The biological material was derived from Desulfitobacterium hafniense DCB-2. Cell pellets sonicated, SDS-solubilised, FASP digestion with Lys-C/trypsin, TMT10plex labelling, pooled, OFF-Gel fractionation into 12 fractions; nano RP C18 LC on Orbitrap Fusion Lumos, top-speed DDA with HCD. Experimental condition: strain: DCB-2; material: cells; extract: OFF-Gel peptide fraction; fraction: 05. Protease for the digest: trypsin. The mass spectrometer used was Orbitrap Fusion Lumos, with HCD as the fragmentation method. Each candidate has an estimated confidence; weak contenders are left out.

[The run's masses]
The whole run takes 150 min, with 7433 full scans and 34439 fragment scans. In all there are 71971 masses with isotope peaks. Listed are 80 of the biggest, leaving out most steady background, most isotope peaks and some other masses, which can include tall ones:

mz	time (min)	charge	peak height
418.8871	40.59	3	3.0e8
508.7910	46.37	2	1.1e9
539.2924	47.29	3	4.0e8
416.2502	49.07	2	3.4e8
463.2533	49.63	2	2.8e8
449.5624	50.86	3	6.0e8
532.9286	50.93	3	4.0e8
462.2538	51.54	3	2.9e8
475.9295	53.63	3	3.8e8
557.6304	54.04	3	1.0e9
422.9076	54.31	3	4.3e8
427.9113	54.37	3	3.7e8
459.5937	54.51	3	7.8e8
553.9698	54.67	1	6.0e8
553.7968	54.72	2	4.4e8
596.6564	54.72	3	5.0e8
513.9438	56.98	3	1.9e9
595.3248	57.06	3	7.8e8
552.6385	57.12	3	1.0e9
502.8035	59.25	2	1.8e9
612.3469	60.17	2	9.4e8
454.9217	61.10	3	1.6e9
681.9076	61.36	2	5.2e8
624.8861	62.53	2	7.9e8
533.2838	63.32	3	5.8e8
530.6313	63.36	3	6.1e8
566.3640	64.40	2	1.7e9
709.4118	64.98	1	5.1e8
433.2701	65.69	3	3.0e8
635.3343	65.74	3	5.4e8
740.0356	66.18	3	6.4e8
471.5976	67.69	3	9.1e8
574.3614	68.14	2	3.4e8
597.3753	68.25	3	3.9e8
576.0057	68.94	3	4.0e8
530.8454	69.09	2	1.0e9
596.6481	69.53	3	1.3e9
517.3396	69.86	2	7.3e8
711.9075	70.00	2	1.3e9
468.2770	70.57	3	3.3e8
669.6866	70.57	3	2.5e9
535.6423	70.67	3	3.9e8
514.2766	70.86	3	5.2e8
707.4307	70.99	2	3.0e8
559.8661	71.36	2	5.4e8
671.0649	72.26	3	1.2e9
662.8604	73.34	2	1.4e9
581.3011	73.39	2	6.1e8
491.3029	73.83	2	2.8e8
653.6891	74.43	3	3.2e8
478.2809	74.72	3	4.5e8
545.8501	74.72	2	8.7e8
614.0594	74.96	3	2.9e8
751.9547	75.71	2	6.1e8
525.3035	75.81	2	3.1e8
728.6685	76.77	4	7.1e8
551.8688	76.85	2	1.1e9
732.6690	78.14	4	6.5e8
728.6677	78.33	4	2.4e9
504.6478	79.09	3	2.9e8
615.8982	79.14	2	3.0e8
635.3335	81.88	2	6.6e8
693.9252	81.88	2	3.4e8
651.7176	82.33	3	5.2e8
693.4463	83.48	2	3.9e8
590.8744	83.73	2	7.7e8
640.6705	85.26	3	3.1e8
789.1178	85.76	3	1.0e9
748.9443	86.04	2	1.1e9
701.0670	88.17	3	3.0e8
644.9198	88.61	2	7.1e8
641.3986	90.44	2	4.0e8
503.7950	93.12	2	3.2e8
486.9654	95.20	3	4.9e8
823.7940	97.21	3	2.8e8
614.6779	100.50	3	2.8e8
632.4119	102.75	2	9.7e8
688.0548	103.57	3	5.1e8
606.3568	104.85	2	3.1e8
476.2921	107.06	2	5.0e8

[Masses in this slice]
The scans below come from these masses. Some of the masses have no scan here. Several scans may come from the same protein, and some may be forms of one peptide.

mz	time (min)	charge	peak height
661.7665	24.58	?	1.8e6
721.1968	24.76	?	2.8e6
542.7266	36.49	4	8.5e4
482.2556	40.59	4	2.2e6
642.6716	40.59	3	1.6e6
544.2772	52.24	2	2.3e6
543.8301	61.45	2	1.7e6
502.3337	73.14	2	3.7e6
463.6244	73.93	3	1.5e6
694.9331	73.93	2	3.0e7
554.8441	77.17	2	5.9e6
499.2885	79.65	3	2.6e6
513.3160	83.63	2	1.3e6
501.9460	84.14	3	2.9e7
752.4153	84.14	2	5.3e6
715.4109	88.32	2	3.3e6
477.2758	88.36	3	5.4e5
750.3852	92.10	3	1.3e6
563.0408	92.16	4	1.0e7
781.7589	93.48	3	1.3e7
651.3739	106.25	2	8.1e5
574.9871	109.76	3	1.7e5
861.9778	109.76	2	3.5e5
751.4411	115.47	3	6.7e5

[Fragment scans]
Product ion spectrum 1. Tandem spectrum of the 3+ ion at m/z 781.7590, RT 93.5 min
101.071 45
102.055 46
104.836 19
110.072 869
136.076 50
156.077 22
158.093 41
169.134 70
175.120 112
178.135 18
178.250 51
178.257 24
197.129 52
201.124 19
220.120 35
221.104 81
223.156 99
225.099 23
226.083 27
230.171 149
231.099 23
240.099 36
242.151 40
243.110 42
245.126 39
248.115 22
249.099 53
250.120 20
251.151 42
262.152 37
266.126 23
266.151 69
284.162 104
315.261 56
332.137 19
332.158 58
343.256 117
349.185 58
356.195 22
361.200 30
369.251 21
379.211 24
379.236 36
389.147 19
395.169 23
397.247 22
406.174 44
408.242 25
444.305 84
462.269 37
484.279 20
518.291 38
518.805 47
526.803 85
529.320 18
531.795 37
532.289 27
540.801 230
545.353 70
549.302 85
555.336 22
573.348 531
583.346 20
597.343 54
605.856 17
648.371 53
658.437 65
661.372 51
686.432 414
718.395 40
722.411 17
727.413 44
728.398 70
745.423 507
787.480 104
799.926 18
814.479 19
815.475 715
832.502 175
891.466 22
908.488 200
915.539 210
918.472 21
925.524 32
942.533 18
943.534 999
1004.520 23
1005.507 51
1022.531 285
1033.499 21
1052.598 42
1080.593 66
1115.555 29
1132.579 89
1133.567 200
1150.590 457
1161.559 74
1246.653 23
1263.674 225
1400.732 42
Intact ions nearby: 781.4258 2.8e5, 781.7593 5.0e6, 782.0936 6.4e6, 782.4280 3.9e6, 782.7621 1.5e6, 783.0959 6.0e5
Top candidate: [TMT6plex]-LTEIEQHIQNYPVSISSR [99%]
Assignments: y1+ 175.12, y2+ 262.15, y3+ 349.19, y4+ 462.27, y5+ 549.30, y6+ 648.37, y7+ 745.42, y8+ 908.49, y9+ 1022.53, y10+ 1150.59, y11+ 1263.67, y12+ 1400.73, b1+ 343.26, b2+ 444.31, b3+ 573.35, b4+ 686.43, b5+ 815.48, b6+ 943.53, b7+ 1080.59, b7++ 540.80, b8++ 597.34, b9++ 661.37, b10++ 718.40, b11++ 799.93, y1-NH3+ 158.09, y2-NH3+ 245.13, y3-NH3+ 332.16, y5-H2O++ 266.15, y7-H2O+ 727.41, y7-NH3+ 728.40, y8-NH3+ 891.47, y9-H2O+ 1004.52, y9-NH3+ 1005.51, y10-H2O+ 1132.58, y10-NH3+ 1133.57, y11-NH3+ 1246.65, b3-H2O+ 555.34, b6-H2O+ 925.52, b7-H2O++ 531.80, b7-NH3++ 532.29, a1+ 315.26, a3+ 545.35, a4+ 658.44, a5+ 787.48, a6+ 915.54, a7+ 1052.60, internal PV-CO 169.13, internal PV 197.13, internal SI 201.12, internal HI-CO 223.16, internal TE 231.10, internal IQ 242.15, internal QN 243.11, internal HI 251.15, internal QH 266.13, internal PVS 284.16, internal IQN 356.20, internal QHI 379.21, internal EQH 395.17, internal PVSI 397.25, internal QNY 406.17, internal PVSIS 484.28, Q immonium 101.07, E immonium 102.06, H immonium 110.07, Y immonium 136.08, cleaved tag 230.17

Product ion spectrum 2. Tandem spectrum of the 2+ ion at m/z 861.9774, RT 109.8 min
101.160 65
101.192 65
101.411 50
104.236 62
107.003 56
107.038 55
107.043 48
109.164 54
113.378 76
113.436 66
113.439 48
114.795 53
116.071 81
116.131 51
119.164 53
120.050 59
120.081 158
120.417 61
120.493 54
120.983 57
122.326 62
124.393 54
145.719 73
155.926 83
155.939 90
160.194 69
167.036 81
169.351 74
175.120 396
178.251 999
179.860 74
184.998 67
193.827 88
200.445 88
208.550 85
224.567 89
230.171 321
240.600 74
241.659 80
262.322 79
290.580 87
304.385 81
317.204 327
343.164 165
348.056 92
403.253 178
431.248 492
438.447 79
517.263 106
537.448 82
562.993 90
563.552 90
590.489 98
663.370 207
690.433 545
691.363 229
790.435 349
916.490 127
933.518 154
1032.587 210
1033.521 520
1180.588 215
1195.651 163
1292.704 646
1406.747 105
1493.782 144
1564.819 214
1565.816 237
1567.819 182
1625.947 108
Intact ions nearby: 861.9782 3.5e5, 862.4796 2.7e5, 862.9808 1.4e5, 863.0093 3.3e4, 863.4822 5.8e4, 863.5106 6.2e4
Top candidate: [TMT6plex]-SNPYVQDFIALAR [99%]
Assignments: y1+ 175.12, y6+ 690.43, y8+ 933.52, y9+ 1032.59, y10+ 1195.65, y11+ 1292.70, y12+ 1406.75, b1+ 317.20, b2+ 431.25, b4+ 691.36, b5+ 790.44, b7+ 1033.52, b8+ 1180.59, y8-NH3+ 916.49, a2+ 403.25, a4+ 663.37, internal VQD 343.16, F immonium 120.08, cleaved tag 230.17

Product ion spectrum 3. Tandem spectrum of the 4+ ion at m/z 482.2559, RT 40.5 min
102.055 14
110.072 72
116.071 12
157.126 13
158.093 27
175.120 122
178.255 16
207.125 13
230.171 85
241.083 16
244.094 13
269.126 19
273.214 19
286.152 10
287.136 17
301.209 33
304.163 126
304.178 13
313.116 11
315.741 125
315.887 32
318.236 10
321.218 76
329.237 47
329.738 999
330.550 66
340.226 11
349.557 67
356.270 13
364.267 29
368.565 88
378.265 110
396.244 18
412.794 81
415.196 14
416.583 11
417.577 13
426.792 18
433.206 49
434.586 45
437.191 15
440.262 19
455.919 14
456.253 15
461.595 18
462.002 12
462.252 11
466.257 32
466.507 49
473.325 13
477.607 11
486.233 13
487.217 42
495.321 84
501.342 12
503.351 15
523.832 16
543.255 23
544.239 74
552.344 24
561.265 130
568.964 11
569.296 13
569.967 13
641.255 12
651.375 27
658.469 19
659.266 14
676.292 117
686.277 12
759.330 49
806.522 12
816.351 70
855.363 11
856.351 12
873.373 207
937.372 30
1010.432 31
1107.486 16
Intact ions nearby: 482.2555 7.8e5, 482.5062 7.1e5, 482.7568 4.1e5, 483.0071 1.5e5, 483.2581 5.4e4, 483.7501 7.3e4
Top candidate: [TMT6plex]-AK[TMT6plex]PPHGGM[Oxidation]DQEER [99%]
Assignments: y1+ 175.12, y2+ 304.16, y3+ 433.21, y4+ 561.27, y5+ 676.29, y8+ 937.37, b1+ 301.21, b2+ 658.47, b2++ 329.74, b3++ 378.27, b4++ 426.79, b5++ 495.32, b5+++ 330.55, b6++ 523.83, b6+++ 349.56, b7++ 552.34, b7+++ 368.57, b8+++ 417.58, b9+++ 455.92, y1-NH3+ 158.09, y2-H2O+ 286.15, y2-NH3+ 287.14, y3-H2O+ 415.20, y4-H2O+ 543.26, y4-NH3+ 544.24, y5-NH3+ 659.27, y6-CH4SO+ 759.33, y7-CH4SO+ 816.35, y8-CH4SO+ 873.37, y9-CH4SO+ 1010.43, y10-CH4SO+ 1107.49, a1+ 273.21, parent-CH4SO++++ 466.26, internal DQ 244.09, E immonium 102.06, H immonium 110.07, cleaved tag 230.17, b9+++ iso1 456.25, parent-CH4SO++++ iso1 466.51

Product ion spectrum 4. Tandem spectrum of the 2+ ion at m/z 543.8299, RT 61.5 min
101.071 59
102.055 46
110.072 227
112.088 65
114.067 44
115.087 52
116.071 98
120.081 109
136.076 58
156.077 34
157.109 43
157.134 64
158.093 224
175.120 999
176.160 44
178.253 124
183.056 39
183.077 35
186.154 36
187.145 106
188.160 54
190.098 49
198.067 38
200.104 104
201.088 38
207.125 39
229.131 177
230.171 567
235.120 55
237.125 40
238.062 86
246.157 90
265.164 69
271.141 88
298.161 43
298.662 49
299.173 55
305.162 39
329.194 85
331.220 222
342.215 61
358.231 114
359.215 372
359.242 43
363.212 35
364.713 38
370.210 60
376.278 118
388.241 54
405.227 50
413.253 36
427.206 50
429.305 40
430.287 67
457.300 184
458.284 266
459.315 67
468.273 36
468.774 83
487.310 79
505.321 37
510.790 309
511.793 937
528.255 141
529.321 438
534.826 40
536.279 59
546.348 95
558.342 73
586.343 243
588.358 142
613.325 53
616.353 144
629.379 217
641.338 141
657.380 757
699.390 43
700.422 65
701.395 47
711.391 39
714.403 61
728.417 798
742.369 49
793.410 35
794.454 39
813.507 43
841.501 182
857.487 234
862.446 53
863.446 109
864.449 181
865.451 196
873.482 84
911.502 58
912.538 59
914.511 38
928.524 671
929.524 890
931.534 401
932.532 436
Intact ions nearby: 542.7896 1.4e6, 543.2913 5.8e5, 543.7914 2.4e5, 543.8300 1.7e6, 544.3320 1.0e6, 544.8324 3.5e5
Top candidate: [TMT6plex]-EVAQAIAR [99%]
Assignments: y1+ 175.12, y2+ 246.16, y3+ 359.24, y5+ 558.34, y6+ 629.38, b1+ 359.22, b2+ 458.28, b3+ 529.32, b4+ 657.38, b5+ 728.42, b6+ 841.50, b7+ 912.54, y1-H2O+ 157.11, y1-NH3+ 158.09, y2-NH3+ 229.13, y3-NH3+ 342.22, y4-NH3+ 413.25, b5-NH3+ 711.39, a1+ 331.22, a2+ 430.29, a5+ 700.42, a6+ 813.51, parent-H2O++ 534.83, internal AQA 271.14, internal VAQ 299.17, internal VAQA 370.21, Q immonium 101.07, E immonium 102.06, R-NH3 immonium 112.09, cleaved tag 230.17

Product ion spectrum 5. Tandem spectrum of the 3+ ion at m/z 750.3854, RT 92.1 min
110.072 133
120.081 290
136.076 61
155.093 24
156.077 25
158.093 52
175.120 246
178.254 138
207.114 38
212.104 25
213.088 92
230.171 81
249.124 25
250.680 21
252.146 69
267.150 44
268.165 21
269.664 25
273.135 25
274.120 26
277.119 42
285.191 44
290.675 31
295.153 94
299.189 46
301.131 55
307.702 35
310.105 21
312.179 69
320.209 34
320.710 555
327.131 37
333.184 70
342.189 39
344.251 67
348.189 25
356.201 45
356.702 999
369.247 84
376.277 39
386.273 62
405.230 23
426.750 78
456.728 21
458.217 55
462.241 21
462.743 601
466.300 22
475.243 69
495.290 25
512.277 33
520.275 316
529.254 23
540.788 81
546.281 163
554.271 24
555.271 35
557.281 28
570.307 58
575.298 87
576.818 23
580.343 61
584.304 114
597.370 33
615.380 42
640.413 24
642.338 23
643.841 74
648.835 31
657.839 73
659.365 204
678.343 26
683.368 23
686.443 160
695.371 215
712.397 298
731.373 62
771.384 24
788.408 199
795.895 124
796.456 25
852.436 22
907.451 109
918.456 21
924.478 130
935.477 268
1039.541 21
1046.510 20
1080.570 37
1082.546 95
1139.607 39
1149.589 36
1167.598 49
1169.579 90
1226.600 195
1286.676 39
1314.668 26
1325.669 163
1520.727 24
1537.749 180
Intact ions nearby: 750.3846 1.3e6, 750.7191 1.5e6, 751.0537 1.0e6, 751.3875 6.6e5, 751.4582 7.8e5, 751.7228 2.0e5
Top candidate: [TMT6plex]-RPNDPDVGSFFELAYHR [99%]
Assignments: y1+ 175.12, y2+ 312.18, y3+ 475.24, y4+ 546.28, y5+ 659.37, y6+ 788.41, y7+ 935.48, y8+ 1082.55, y9+ 1169.58, y10+ 1226.60, y11+ 1325.67, y13+ 1537.75, b1+ 386.27, b3+ 597.37, b3++ 299.19, b4+ 712.40, b4++ 356.70, b5++ 405.23, b6+ 924.48, b6++ 462.74, b7++ 512.28, b8+ 1080.57, b8++ 540.79, b9+ 1167.60, b9++ 584.30, b10+ 1314.67, b10++ 657.84, b11++ 731.37, b12++ 795.90, b13++ 852.44, y1-NH3+ 158.09, y2-NH3+ 295.15, y3-NH3+ 458.22, y4-NH3+ 529.25, y5-NH3+ 642.34, y6-NH3+ 771.38, y7-NH3+ 918.46, y13-NH3+ 1520.73, b2-NH3+ 466.30, b3-NH3+ 580.34, b3-NH3++ 290.68, b4-NH3+ 695.37, b4-NH3++ 348.19, b6-NH3+ 907.45, b9-H2O+ 1149.59, b9-H2O++ 575.30, b10-H2O++ 648.84, a9+ 1139.61, a10+ 1286.68, internal PN 212.10, internal DP 213.09, internal FE-CO 249.12, internal YH-CO 273.14, internal FE 277.12, internal YH 301.13, internal PND 327.13, H immonium 110.07, F immonium 120.08, Y immonium 136.08, cleaved tag 230.17

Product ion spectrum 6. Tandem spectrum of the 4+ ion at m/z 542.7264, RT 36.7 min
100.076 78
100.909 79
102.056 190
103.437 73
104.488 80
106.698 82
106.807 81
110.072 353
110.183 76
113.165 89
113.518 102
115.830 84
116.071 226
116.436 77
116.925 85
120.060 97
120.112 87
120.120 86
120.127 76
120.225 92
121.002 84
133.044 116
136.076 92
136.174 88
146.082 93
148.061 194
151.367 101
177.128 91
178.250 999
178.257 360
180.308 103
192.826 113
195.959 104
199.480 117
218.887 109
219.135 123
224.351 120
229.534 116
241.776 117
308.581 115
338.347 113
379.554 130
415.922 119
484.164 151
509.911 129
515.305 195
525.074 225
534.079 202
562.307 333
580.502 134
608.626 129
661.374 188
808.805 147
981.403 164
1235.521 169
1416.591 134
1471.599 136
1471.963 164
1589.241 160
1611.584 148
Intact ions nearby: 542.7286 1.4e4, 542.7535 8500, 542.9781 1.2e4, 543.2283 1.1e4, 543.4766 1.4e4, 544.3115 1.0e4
Top candidate: none found

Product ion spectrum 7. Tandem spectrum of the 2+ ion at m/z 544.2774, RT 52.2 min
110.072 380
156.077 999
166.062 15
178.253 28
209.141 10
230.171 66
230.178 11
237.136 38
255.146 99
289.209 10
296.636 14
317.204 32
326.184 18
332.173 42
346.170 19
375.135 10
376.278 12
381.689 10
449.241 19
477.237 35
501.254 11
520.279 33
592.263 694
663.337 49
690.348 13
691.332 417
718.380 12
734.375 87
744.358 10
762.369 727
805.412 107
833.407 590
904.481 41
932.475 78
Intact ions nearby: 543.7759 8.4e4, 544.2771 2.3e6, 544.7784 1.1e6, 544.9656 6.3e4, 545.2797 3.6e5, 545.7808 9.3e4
Top candidate: unidentified

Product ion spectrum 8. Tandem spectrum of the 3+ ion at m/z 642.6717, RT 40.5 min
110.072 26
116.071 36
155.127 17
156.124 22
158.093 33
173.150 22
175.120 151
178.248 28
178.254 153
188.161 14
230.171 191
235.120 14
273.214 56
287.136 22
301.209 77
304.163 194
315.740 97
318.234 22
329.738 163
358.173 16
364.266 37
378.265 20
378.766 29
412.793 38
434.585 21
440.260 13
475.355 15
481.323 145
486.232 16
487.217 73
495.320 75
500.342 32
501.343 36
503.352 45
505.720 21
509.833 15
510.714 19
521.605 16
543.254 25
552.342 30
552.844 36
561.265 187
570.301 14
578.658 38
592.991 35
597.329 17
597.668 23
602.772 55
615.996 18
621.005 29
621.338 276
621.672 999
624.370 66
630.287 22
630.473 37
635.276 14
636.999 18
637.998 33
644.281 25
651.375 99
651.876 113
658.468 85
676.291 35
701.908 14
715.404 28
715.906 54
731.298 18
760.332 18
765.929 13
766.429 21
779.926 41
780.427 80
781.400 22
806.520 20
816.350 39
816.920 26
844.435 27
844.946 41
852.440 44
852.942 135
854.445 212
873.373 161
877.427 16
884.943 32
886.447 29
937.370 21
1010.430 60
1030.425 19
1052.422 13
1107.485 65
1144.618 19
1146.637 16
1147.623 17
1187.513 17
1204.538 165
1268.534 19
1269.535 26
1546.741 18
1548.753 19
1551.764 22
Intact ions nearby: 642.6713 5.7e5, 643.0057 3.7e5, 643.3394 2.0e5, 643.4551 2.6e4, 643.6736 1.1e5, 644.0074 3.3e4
Same neutral mass as scan 3, in a different charge state and at about the same time. Recurring here: that scan's b3++, b5++, b7++, y1+, y2+, y4+, y5+ and y8+.
Top candidate: [TMT6plex]-AK[TMT6plex]PPHGGM[Oxidation]DQEER [99%]
Assignments: y1+ 175.12, y2+ 304.16, y4+ 561.27, y5+ 676.29, y8+ 937.37, y11+ 1268.53, b1+ 301.21, b2+ 658.47, b2++ 329.74, b3++ 378.27, b5++ 495.32, b7++ 552.34, y1-NH3+ 158.09, y2-NH3+ 287.14, y4-H2O+ 543.25, y7-CH4SO+ 816.35, y8-CH4SO+ 873.37, y9-CH4SO+ 1010.43, y10-CH4SO+ 1107.49, y11-CH4SO+ 1204.54, a1+ 273.21, a2+ 630.47, parent-CH4SO+++ 621.34, parent-NH3+++ 637.00, H immonium 110.07, cleaved tag 230.17, b7++ iso1 552.84, y11+ iso1 1269.54

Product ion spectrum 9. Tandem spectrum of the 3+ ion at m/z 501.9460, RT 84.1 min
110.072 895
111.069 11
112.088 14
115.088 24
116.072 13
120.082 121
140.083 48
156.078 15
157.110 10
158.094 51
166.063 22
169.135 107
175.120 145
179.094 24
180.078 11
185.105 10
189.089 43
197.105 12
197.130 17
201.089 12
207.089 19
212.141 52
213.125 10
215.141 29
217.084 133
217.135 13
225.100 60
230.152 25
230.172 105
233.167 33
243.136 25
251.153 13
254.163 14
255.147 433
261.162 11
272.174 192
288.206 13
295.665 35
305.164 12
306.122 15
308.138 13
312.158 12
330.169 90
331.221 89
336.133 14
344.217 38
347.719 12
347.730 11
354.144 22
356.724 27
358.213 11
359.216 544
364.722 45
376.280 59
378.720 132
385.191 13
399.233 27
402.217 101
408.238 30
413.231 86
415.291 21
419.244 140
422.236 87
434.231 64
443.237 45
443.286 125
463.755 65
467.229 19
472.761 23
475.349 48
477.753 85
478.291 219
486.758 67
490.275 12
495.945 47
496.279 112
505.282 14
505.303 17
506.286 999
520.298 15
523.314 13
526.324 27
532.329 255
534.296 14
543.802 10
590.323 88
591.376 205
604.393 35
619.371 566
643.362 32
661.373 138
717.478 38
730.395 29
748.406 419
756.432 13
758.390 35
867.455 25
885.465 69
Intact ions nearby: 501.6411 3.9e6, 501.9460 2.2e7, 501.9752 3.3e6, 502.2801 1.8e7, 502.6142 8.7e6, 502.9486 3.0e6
Top candidate: [TMT6plex]-EFIHSEIFPR [99%]
Assignments: y1+ 175.12, y2+ 272.17, y3+ 419.24, y4+ 532.33, y5+ 661.37, y6+ 748.41, y7+ 885.47, y7++ 443.24, b1+ 359.22, b2+ 506.29, b3+ 619.37, b4+ 756.43, b4++ 378.72, b5++ 422.24, b6++ 486.76, y1-H2O+ 157.11, y1-NH3+ 158.09, y2-H2O+ 254.16, y2-NH3+ 255.15, y3-NH3+ 402.22, y5-H2O+ 643.36, y6-H2O+ 730.40, y7-H2O+ 867.46, y7-H2O++ 434.23, b5-H2O++ 413.23, b6-H2O++ 477.75, b7-H2O++ 534.30, a1+ 331.22, a2+ 478.29, a3+ 591.38, parent-H2O+++ 495.95, internal SE-CO 189.09, internal HS-CO 197.11, internal HS-H2O 207.09, internal EI-CO 215.14, internal SE 217.08, internal HS 225.10, internal FI-CO 233.17, internal EI 243.14, internal IH 251.15, internal FI 261.16, internal SEI-H2O 312.16, internal SEI 330.17, internal HSE-H2O 336.13, internal HSE 354.14, internal IFP 358.21, internal IHSE 467.23, H immonium 110.07, R-NH3 immonium 112.09, F immonium 120.08, cleaved tag 230.17

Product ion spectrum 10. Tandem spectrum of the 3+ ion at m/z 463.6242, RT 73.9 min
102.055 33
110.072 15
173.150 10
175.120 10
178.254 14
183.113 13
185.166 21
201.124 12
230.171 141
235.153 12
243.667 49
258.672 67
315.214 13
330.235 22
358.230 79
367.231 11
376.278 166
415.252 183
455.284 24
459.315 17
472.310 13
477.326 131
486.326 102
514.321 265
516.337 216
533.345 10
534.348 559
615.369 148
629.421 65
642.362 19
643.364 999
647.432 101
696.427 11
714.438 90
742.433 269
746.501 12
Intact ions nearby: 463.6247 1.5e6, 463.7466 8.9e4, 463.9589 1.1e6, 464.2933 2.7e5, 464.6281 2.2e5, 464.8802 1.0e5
Top candidate: [TMT6plex]-QGVEVIGTK[TMT6plex] [99%]
Assignments: y1+ 376.28, y2+ 477.33, y3+ 534.35, y4+ 647.43, y5+ 746.50, b1+ 358.23, b2+ 415.25, b3+ 514.32, b4+ 643.36, b5+ 742.43, y2-H2O+ 459.32, y3-H2O+ 516.34, y3-H2O++ 258.67, y4-H2O+ 629.42, y4-H2O++ 315.21, a1+ 330.24, a3+ 486.33, a4+ 615.37, a5+ 714.44, E immonium 102.06, cleaved tag 230.17

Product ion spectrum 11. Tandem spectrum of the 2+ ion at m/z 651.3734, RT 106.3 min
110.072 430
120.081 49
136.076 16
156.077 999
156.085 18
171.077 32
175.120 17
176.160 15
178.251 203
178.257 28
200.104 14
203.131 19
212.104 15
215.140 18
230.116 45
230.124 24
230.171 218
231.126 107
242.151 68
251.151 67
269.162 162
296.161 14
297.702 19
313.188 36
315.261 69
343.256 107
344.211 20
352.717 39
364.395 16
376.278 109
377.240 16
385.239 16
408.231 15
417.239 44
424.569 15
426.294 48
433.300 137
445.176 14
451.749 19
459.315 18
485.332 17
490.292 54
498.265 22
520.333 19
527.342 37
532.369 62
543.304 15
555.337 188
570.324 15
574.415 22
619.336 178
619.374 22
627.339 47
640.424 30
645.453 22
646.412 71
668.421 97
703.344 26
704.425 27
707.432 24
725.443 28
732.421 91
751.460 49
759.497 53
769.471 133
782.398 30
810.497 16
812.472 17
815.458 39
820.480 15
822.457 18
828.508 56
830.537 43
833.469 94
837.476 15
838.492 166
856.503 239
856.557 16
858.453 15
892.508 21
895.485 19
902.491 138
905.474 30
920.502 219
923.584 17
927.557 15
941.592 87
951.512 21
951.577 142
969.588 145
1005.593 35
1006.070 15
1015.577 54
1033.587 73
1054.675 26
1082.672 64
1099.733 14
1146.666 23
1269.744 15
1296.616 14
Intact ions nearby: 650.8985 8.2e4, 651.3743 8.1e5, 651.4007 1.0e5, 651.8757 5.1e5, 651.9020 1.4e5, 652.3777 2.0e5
Top candidate: [TMT6plex]-LM[Oxidation]EITSLLH [99%]
Assignments: y1+ 156.08, y2+ 269.16, y5+ 570.32, b1+ 343.26, b2+ 490.29, b3+ 619.34, b4+ 732.42, b5+ 833.47, b6+ 920.50, b7+ 1033.59, b8+ 1146.67, y2-H2O+ 251.15, b2-CH4SO+ 426.29, b3-CH4SO+ 555.34, b4-CH4SO+ 668.42, b5-CH4SO+ 769.47, b5-H2O+ 815.46, b6-CH4SO+ 856.50, b6-H2O+ 902.49, b7-CH4SO+ 969.59, b7-H2O+ 1015.58, b8-CH4SO+ 1082.67, a1+ 315.26, a4+ 704.43, a6+ 892.51, a7+ 1005.59, parent-CH4SO++ 619.37, internal IT 215.14, H immonium 110.07, cleaved tag 230.17

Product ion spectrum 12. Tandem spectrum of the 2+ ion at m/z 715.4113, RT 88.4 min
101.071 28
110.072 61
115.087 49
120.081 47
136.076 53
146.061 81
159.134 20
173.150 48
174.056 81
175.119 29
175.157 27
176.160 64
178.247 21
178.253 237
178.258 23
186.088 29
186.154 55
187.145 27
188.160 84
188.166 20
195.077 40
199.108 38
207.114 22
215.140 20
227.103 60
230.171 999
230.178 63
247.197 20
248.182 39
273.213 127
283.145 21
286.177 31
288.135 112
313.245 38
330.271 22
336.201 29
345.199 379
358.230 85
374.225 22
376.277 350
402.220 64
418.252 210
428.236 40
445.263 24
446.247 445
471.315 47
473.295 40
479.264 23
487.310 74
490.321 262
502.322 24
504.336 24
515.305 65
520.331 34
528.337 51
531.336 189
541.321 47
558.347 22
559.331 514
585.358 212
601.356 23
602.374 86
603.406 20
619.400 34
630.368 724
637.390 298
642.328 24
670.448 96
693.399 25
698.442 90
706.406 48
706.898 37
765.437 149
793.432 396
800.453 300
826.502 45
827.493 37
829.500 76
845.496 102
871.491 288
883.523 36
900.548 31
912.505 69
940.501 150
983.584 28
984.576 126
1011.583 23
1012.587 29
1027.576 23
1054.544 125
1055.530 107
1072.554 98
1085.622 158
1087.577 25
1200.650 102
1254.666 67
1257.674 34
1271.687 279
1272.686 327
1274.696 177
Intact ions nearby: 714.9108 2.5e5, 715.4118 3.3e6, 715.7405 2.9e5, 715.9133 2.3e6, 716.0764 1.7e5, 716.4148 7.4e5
Top candidate: [TMT6plex]-DTLAYFNK[TMT6plex] [99%]
Assignments: y1+ 376.28, y2+ 490.32, y3+ 637.39, y4+ 800.45, y5+ 871.49, y6+ 984.58, y7+ 1085.62, b1+ 345.20, b2+ 446.25, b3+ 559.33, b4+ 630.37, b5+ 793.43, b6+ 940.50, b7+ 1054.54, y2-NH3+ 473.30, b2-H2O+ 428.24, b3-H2O+ 541.32, a2+ 418.25, a3+ 531.34, a4+ 602.37, a5+ 765.44, a6+ 912.51, parent-H2O++ 706.41, parent-NH3++ 706.90, internal TL-CO 187.15, internal TL 215.14, internal TLA 286.18, F immonium 120.08, Y immonium 136.08, cleaved tag 230.17

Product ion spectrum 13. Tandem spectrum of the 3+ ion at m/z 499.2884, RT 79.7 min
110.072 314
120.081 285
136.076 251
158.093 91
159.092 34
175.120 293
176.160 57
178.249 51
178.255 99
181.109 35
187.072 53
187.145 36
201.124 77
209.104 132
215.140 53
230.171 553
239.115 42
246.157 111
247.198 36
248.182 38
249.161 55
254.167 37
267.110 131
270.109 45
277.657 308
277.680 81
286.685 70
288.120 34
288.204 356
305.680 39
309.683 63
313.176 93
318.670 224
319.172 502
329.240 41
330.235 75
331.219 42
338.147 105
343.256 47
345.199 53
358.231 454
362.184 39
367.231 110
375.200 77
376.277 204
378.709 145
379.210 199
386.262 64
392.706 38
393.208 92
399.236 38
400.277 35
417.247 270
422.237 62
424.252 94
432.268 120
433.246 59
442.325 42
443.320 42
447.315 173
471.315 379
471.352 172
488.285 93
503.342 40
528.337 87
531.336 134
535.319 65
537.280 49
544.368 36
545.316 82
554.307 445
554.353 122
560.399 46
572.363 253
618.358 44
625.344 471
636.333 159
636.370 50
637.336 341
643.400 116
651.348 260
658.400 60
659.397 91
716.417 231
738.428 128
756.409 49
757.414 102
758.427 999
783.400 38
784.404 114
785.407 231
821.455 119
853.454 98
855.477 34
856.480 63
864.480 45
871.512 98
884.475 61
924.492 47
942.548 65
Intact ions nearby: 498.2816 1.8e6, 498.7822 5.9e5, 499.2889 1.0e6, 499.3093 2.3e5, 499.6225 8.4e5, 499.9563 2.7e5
Top candidate: [TMT6plex]-QLTADIAHELR [99%]
Assignments: y1+ 175.12, y2+ 288.20, y3+ 417.25, y4+ 554.31, y4++ 277.66, y5+ 625.34, y5++ 313.18, y6+ 738.43, y7+ 853.45, y8+ 924.49, b1+ 358.23, b2+ 471.32, b3+ 572.36, b4+ 643.40, b5+ 758.43, b6+ 871.51, b7+ 942.55, y1-NH3+ 158.09, y3-H2O+ 399.24, y4-NH3+ 537.28, b3-H2O+ 554.35, a1+ 330.24, a2+ 443.32, a3+ 544.37, internal AH-CO 181.11, internal AD 187.07, internal LT-CO 187.15, internal AH 209.10, internal LT 215.14, internal HE-CO 239.12, internal HE 267.11, internal TAD-H2O 270.11, internal TAD 288.12, internal AHE 338.15, H immonium 110.07, cleaved tag 230.17

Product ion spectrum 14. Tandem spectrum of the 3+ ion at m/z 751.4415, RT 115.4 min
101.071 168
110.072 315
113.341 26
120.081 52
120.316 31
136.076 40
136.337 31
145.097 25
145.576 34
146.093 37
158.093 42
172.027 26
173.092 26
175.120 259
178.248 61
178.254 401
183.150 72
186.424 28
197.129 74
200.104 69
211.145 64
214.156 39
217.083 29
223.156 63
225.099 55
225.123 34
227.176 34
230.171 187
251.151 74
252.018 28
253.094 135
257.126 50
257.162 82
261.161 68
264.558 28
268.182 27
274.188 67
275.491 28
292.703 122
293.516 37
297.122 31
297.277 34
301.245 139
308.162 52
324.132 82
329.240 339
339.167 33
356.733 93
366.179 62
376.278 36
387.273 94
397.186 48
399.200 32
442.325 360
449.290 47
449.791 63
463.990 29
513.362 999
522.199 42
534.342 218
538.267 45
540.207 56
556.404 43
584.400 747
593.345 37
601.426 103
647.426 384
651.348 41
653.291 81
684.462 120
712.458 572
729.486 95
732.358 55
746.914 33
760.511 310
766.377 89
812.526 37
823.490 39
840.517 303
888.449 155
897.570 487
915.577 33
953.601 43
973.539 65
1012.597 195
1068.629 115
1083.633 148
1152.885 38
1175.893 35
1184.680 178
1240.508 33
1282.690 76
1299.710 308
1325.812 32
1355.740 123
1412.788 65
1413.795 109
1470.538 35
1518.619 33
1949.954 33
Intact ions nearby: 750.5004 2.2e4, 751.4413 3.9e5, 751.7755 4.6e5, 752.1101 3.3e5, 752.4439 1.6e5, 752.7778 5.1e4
Top candidate: [TMT6plex]-VIAAQQIDTADHLLFLVR [99%]
Assignments: y1+ 175.12, y2+ 274.19, y3+ 387.27, y4+ 534.34, y5+ 647.43, y6+ 760.51, y7+ 897.57, y7++ 449.29, y8+ 1012.60, y9+ 1083.63, y10+ 1184.68, y11+ 1299.71, y12+ 1412.79, b1+ 329.24, b2+ 442.33, b3+ 513.36, b4+ 584.40, b5+ 712.46, b6+ 840.52, b7+ 953.60, b8+ 1068.63, b11+ 1355.74, y1-NH3+ 158.09, y2-NH3+ 257.16, y11-NH3+ 1282.69, b6-NH3+ 823.49, a1+ 301.25, a4+ 556.40, a5+ 684.46, a6+ 812.53, internal TA-CO 145.10, internal TA 173.09, internal AQ 200.10, internal DT 217.08, internal HL-CO 223.16, internal DH-CO 225.10, internal LL 227.18, internal HL 251.15, internal DH 253.09, internal QQ 257.13, internal LF 261.16, internal ADH 324.13, internal DHL 366.18, internal AAQQ 399.20, Q immonium 101.07, H immonium 110.07, F immonium 120.08, cleaved tag 230.17, y12+ iso1 1413.80

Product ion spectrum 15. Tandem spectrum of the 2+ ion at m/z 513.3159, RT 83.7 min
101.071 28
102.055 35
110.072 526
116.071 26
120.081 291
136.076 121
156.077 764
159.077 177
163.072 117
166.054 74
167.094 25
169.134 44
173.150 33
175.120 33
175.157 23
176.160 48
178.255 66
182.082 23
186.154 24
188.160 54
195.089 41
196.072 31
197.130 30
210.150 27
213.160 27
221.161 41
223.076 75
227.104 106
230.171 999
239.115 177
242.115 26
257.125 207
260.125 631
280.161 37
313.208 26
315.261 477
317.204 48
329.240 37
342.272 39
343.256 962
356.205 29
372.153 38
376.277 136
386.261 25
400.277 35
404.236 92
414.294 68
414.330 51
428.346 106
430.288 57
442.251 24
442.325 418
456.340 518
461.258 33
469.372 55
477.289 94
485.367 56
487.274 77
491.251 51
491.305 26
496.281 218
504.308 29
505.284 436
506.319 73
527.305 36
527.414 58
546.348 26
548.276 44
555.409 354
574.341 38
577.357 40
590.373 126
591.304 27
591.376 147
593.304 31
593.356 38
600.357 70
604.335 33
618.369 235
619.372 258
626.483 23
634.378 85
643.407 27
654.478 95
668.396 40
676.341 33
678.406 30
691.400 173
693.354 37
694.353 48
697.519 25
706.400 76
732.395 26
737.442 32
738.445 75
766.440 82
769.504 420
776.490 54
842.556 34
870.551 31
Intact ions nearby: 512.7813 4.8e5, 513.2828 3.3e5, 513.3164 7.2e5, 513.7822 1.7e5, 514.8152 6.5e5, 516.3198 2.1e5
Top candidate: [TMT6plex]-IVLVDTH [95%]
Assignments: y1+ 156.08, y2+ 257.13, y3+ 372.15, b1+ 343.26, b2+ 442.33, b3+ 555.41, b4+ 654.48, b5+ 769.50, b6+ 870.55, y2-H2O+ 239.12, a1+ 315.26, a2+ 414.33, a3+ 527.41, a4+ 626.48, a6+ 842.56, parent-H2O++ 504.31, H immonium 110.07, cleaved tag 230.17

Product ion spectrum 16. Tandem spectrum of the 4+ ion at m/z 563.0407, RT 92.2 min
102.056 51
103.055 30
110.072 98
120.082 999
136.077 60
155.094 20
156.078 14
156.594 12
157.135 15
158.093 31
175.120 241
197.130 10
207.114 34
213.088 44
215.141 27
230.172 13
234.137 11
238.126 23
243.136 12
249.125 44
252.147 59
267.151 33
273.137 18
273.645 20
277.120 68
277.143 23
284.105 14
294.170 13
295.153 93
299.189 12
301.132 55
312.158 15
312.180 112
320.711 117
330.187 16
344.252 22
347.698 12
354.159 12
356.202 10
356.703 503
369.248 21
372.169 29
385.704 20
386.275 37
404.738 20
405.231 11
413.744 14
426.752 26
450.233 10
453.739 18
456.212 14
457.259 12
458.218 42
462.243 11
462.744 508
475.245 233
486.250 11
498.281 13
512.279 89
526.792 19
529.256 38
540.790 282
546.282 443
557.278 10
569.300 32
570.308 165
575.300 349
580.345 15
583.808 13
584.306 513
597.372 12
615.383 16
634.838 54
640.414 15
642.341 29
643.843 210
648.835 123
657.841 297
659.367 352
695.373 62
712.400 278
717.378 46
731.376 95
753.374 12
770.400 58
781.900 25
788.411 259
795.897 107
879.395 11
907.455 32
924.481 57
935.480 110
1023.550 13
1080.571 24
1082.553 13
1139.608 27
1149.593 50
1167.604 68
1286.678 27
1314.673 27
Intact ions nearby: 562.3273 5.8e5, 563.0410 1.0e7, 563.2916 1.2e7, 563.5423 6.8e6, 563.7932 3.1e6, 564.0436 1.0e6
Same neutral mass as scan 5, in a different charge state and at about the same time. Shared peaks include scan 5's y1+, y2+, y3+, y4+, y5+, y6+, y7+ and y8+.
Top candidate: [TMT6plex]-RPNDPDVGSFFELAYHR [99%]
Assignments: y1+ 175.12, y2+ 312.18, y2++ 156.59, y3+ 475.25, y3++ 238.13, y4+ 546.28, y4++ 273.65, y5+ 659.37, y5++ 330.19, y6+ 788.41, y7+ 935.48, y8+ 1082.55, b1+ 386.28, b3+ 597.37, b3++ 299.19, b4+ 712.40, b4++ 356.70, b5++ 405.23, b6+ 924.48, b6++ 462.74, b7+ 1023.55, b7++ 512.28, b8+ 1080.57, b8++ 540.79, b9+ 1167.60, b9++ 584.31, b10+ 1314.67, b10++ 657.84, b11++ 731.38, b12++ 795.90, y1-NH3+ 158.09, y2-H2O+ 294.17, y2-NH3+ 295.15, y3-NH3+ 458.22, y4-NH3+ 529.26, y5-NH3+ 642.34, y6-H2O+ 770.40, y6-H2O++ 385.70, b3-NH3+ 580.35, b4-NH3+ 695.37, b4-H2O++ 347.70, b6-NH3+ 907.46, b6-H2O++ 453.74, b9-H2O+ 1149.59, b9-H2O++ 575.30, b10-H2O++ 648.84, a9+ 1139.61, a10+ 1286.68, internal DP 213.09, internal EL-CO 215.14, internal EL 243.14, internal FE-CO 249.13, internal YH-CO 273.14, internal FE 277.12, internal YH 301.13, internal PDV 312.16, internal AYH 372.17, internal PDVGS 456.21, E immonium 102.06, H immonium 110.07, F immonium 120.08, Y immonium 136.08, cleaved tag 230.17

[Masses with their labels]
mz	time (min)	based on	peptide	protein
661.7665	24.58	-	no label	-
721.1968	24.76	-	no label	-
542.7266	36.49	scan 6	no label	-
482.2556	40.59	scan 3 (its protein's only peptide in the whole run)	[TMT6plex]-AK[TMT6plex]PPHGGM[Oxidation]DQEER	AAA ATPase (B8FRF3) (rests on one peptide)
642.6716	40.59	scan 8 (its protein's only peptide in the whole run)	[TMT6plex]-AK[TMT6plex]PPHGGM[Oxidation]DQEER	AAA ATPase (B8FRF3) (rests on one peptide)
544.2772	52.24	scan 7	no label	-
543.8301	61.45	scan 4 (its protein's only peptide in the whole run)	[TMT6plex]-EVAQAIAR	xseA (rests on one peptide)
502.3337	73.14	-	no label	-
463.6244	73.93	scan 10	[TMT6plex]-QGVEVIGTK[TMT6plex]	PRC-barrel domain-containing protein (B8G023)
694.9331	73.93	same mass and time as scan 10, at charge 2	[TMT6plex]-QGVEVIGTK[TMT6plex]	PRC-barrel domain-containing protein (B8G023)
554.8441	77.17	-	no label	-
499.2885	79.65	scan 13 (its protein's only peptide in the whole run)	[TMT6plex]-QLTADIAHELR	histidine kinase (B8G2A4) (rests on one peptide)
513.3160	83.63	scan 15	[TMT6plex]-IVLVDTH	Polynucleotide adenylyltransferase region (B8FPL4)
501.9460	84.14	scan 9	[TMT6plex]-EFIHSEIFPR	HEPN domain protein (B8FTS9)
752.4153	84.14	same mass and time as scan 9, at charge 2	[TMT6plex]-EFIHSEIFPR	HEPN domain protein (B8FTS9)
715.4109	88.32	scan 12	[TMT6plex]-DTLAYFNK[TMT6plex]	HEPN domain protein (B8FTS9)
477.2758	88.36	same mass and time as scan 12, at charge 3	[TMT6plex]-DTLAYFNK[TMT6plex]	HEPN domain protein (B8FTS9)
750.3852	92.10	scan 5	[TMT6plex]-RPNDPDVGSFFELAYHR	HEPN domain protein (B8FTS9)
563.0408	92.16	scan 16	[TMT6plex]-RPNDPDVGSFFELAYHR	HEPN domain protein (B8FTS9)
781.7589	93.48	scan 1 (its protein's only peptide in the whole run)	[TMT6plex]-LTEIEQHIQNYPVSISSR	CBS domain containing protein (B8G2K8) (rests on one peptide)
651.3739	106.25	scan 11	[TMT6plex]-LM[Oxidation]EITSLLH	PRC-barrel domain-containing protein (B8G023)
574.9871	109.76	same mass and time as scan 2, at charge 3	[TMT6plex]-SNPYVQDFIALAR	Polynucleotide adenylyltransferase region (B8FPL4)
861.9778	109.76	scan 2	[TMT6plex]-SNPYVQDFIALAR	Polynucleotide adenylyltransferase region (B8FPL4)
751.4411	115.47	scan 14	[TMT6plex]-VIAAQQIDTADHLLFLVR	HEPN domain protein (B8FTS9)

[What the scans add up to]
- Scans 2 and 15: 2 peptides of Polynucleotide adenylyltransferase region (Dhaf_3428, B8FPL4). These scans cover residues 36-48 and 67-73 of its 873 residues.
- Scans 5, 9, 12, 14 and 16: 4 peptides of HEPN domain protein (Dhaf_4163, B8FTS9). These scans cover residues 3-19, 70-87 and 114-131 of its 144 residues.
- Scans 10 and 11: 2 peptides of PRC-barrel domain-containing protein (Dhaf_3061, B8G023). These scans cover residues 89-97 and 258-266 of its 268 residues.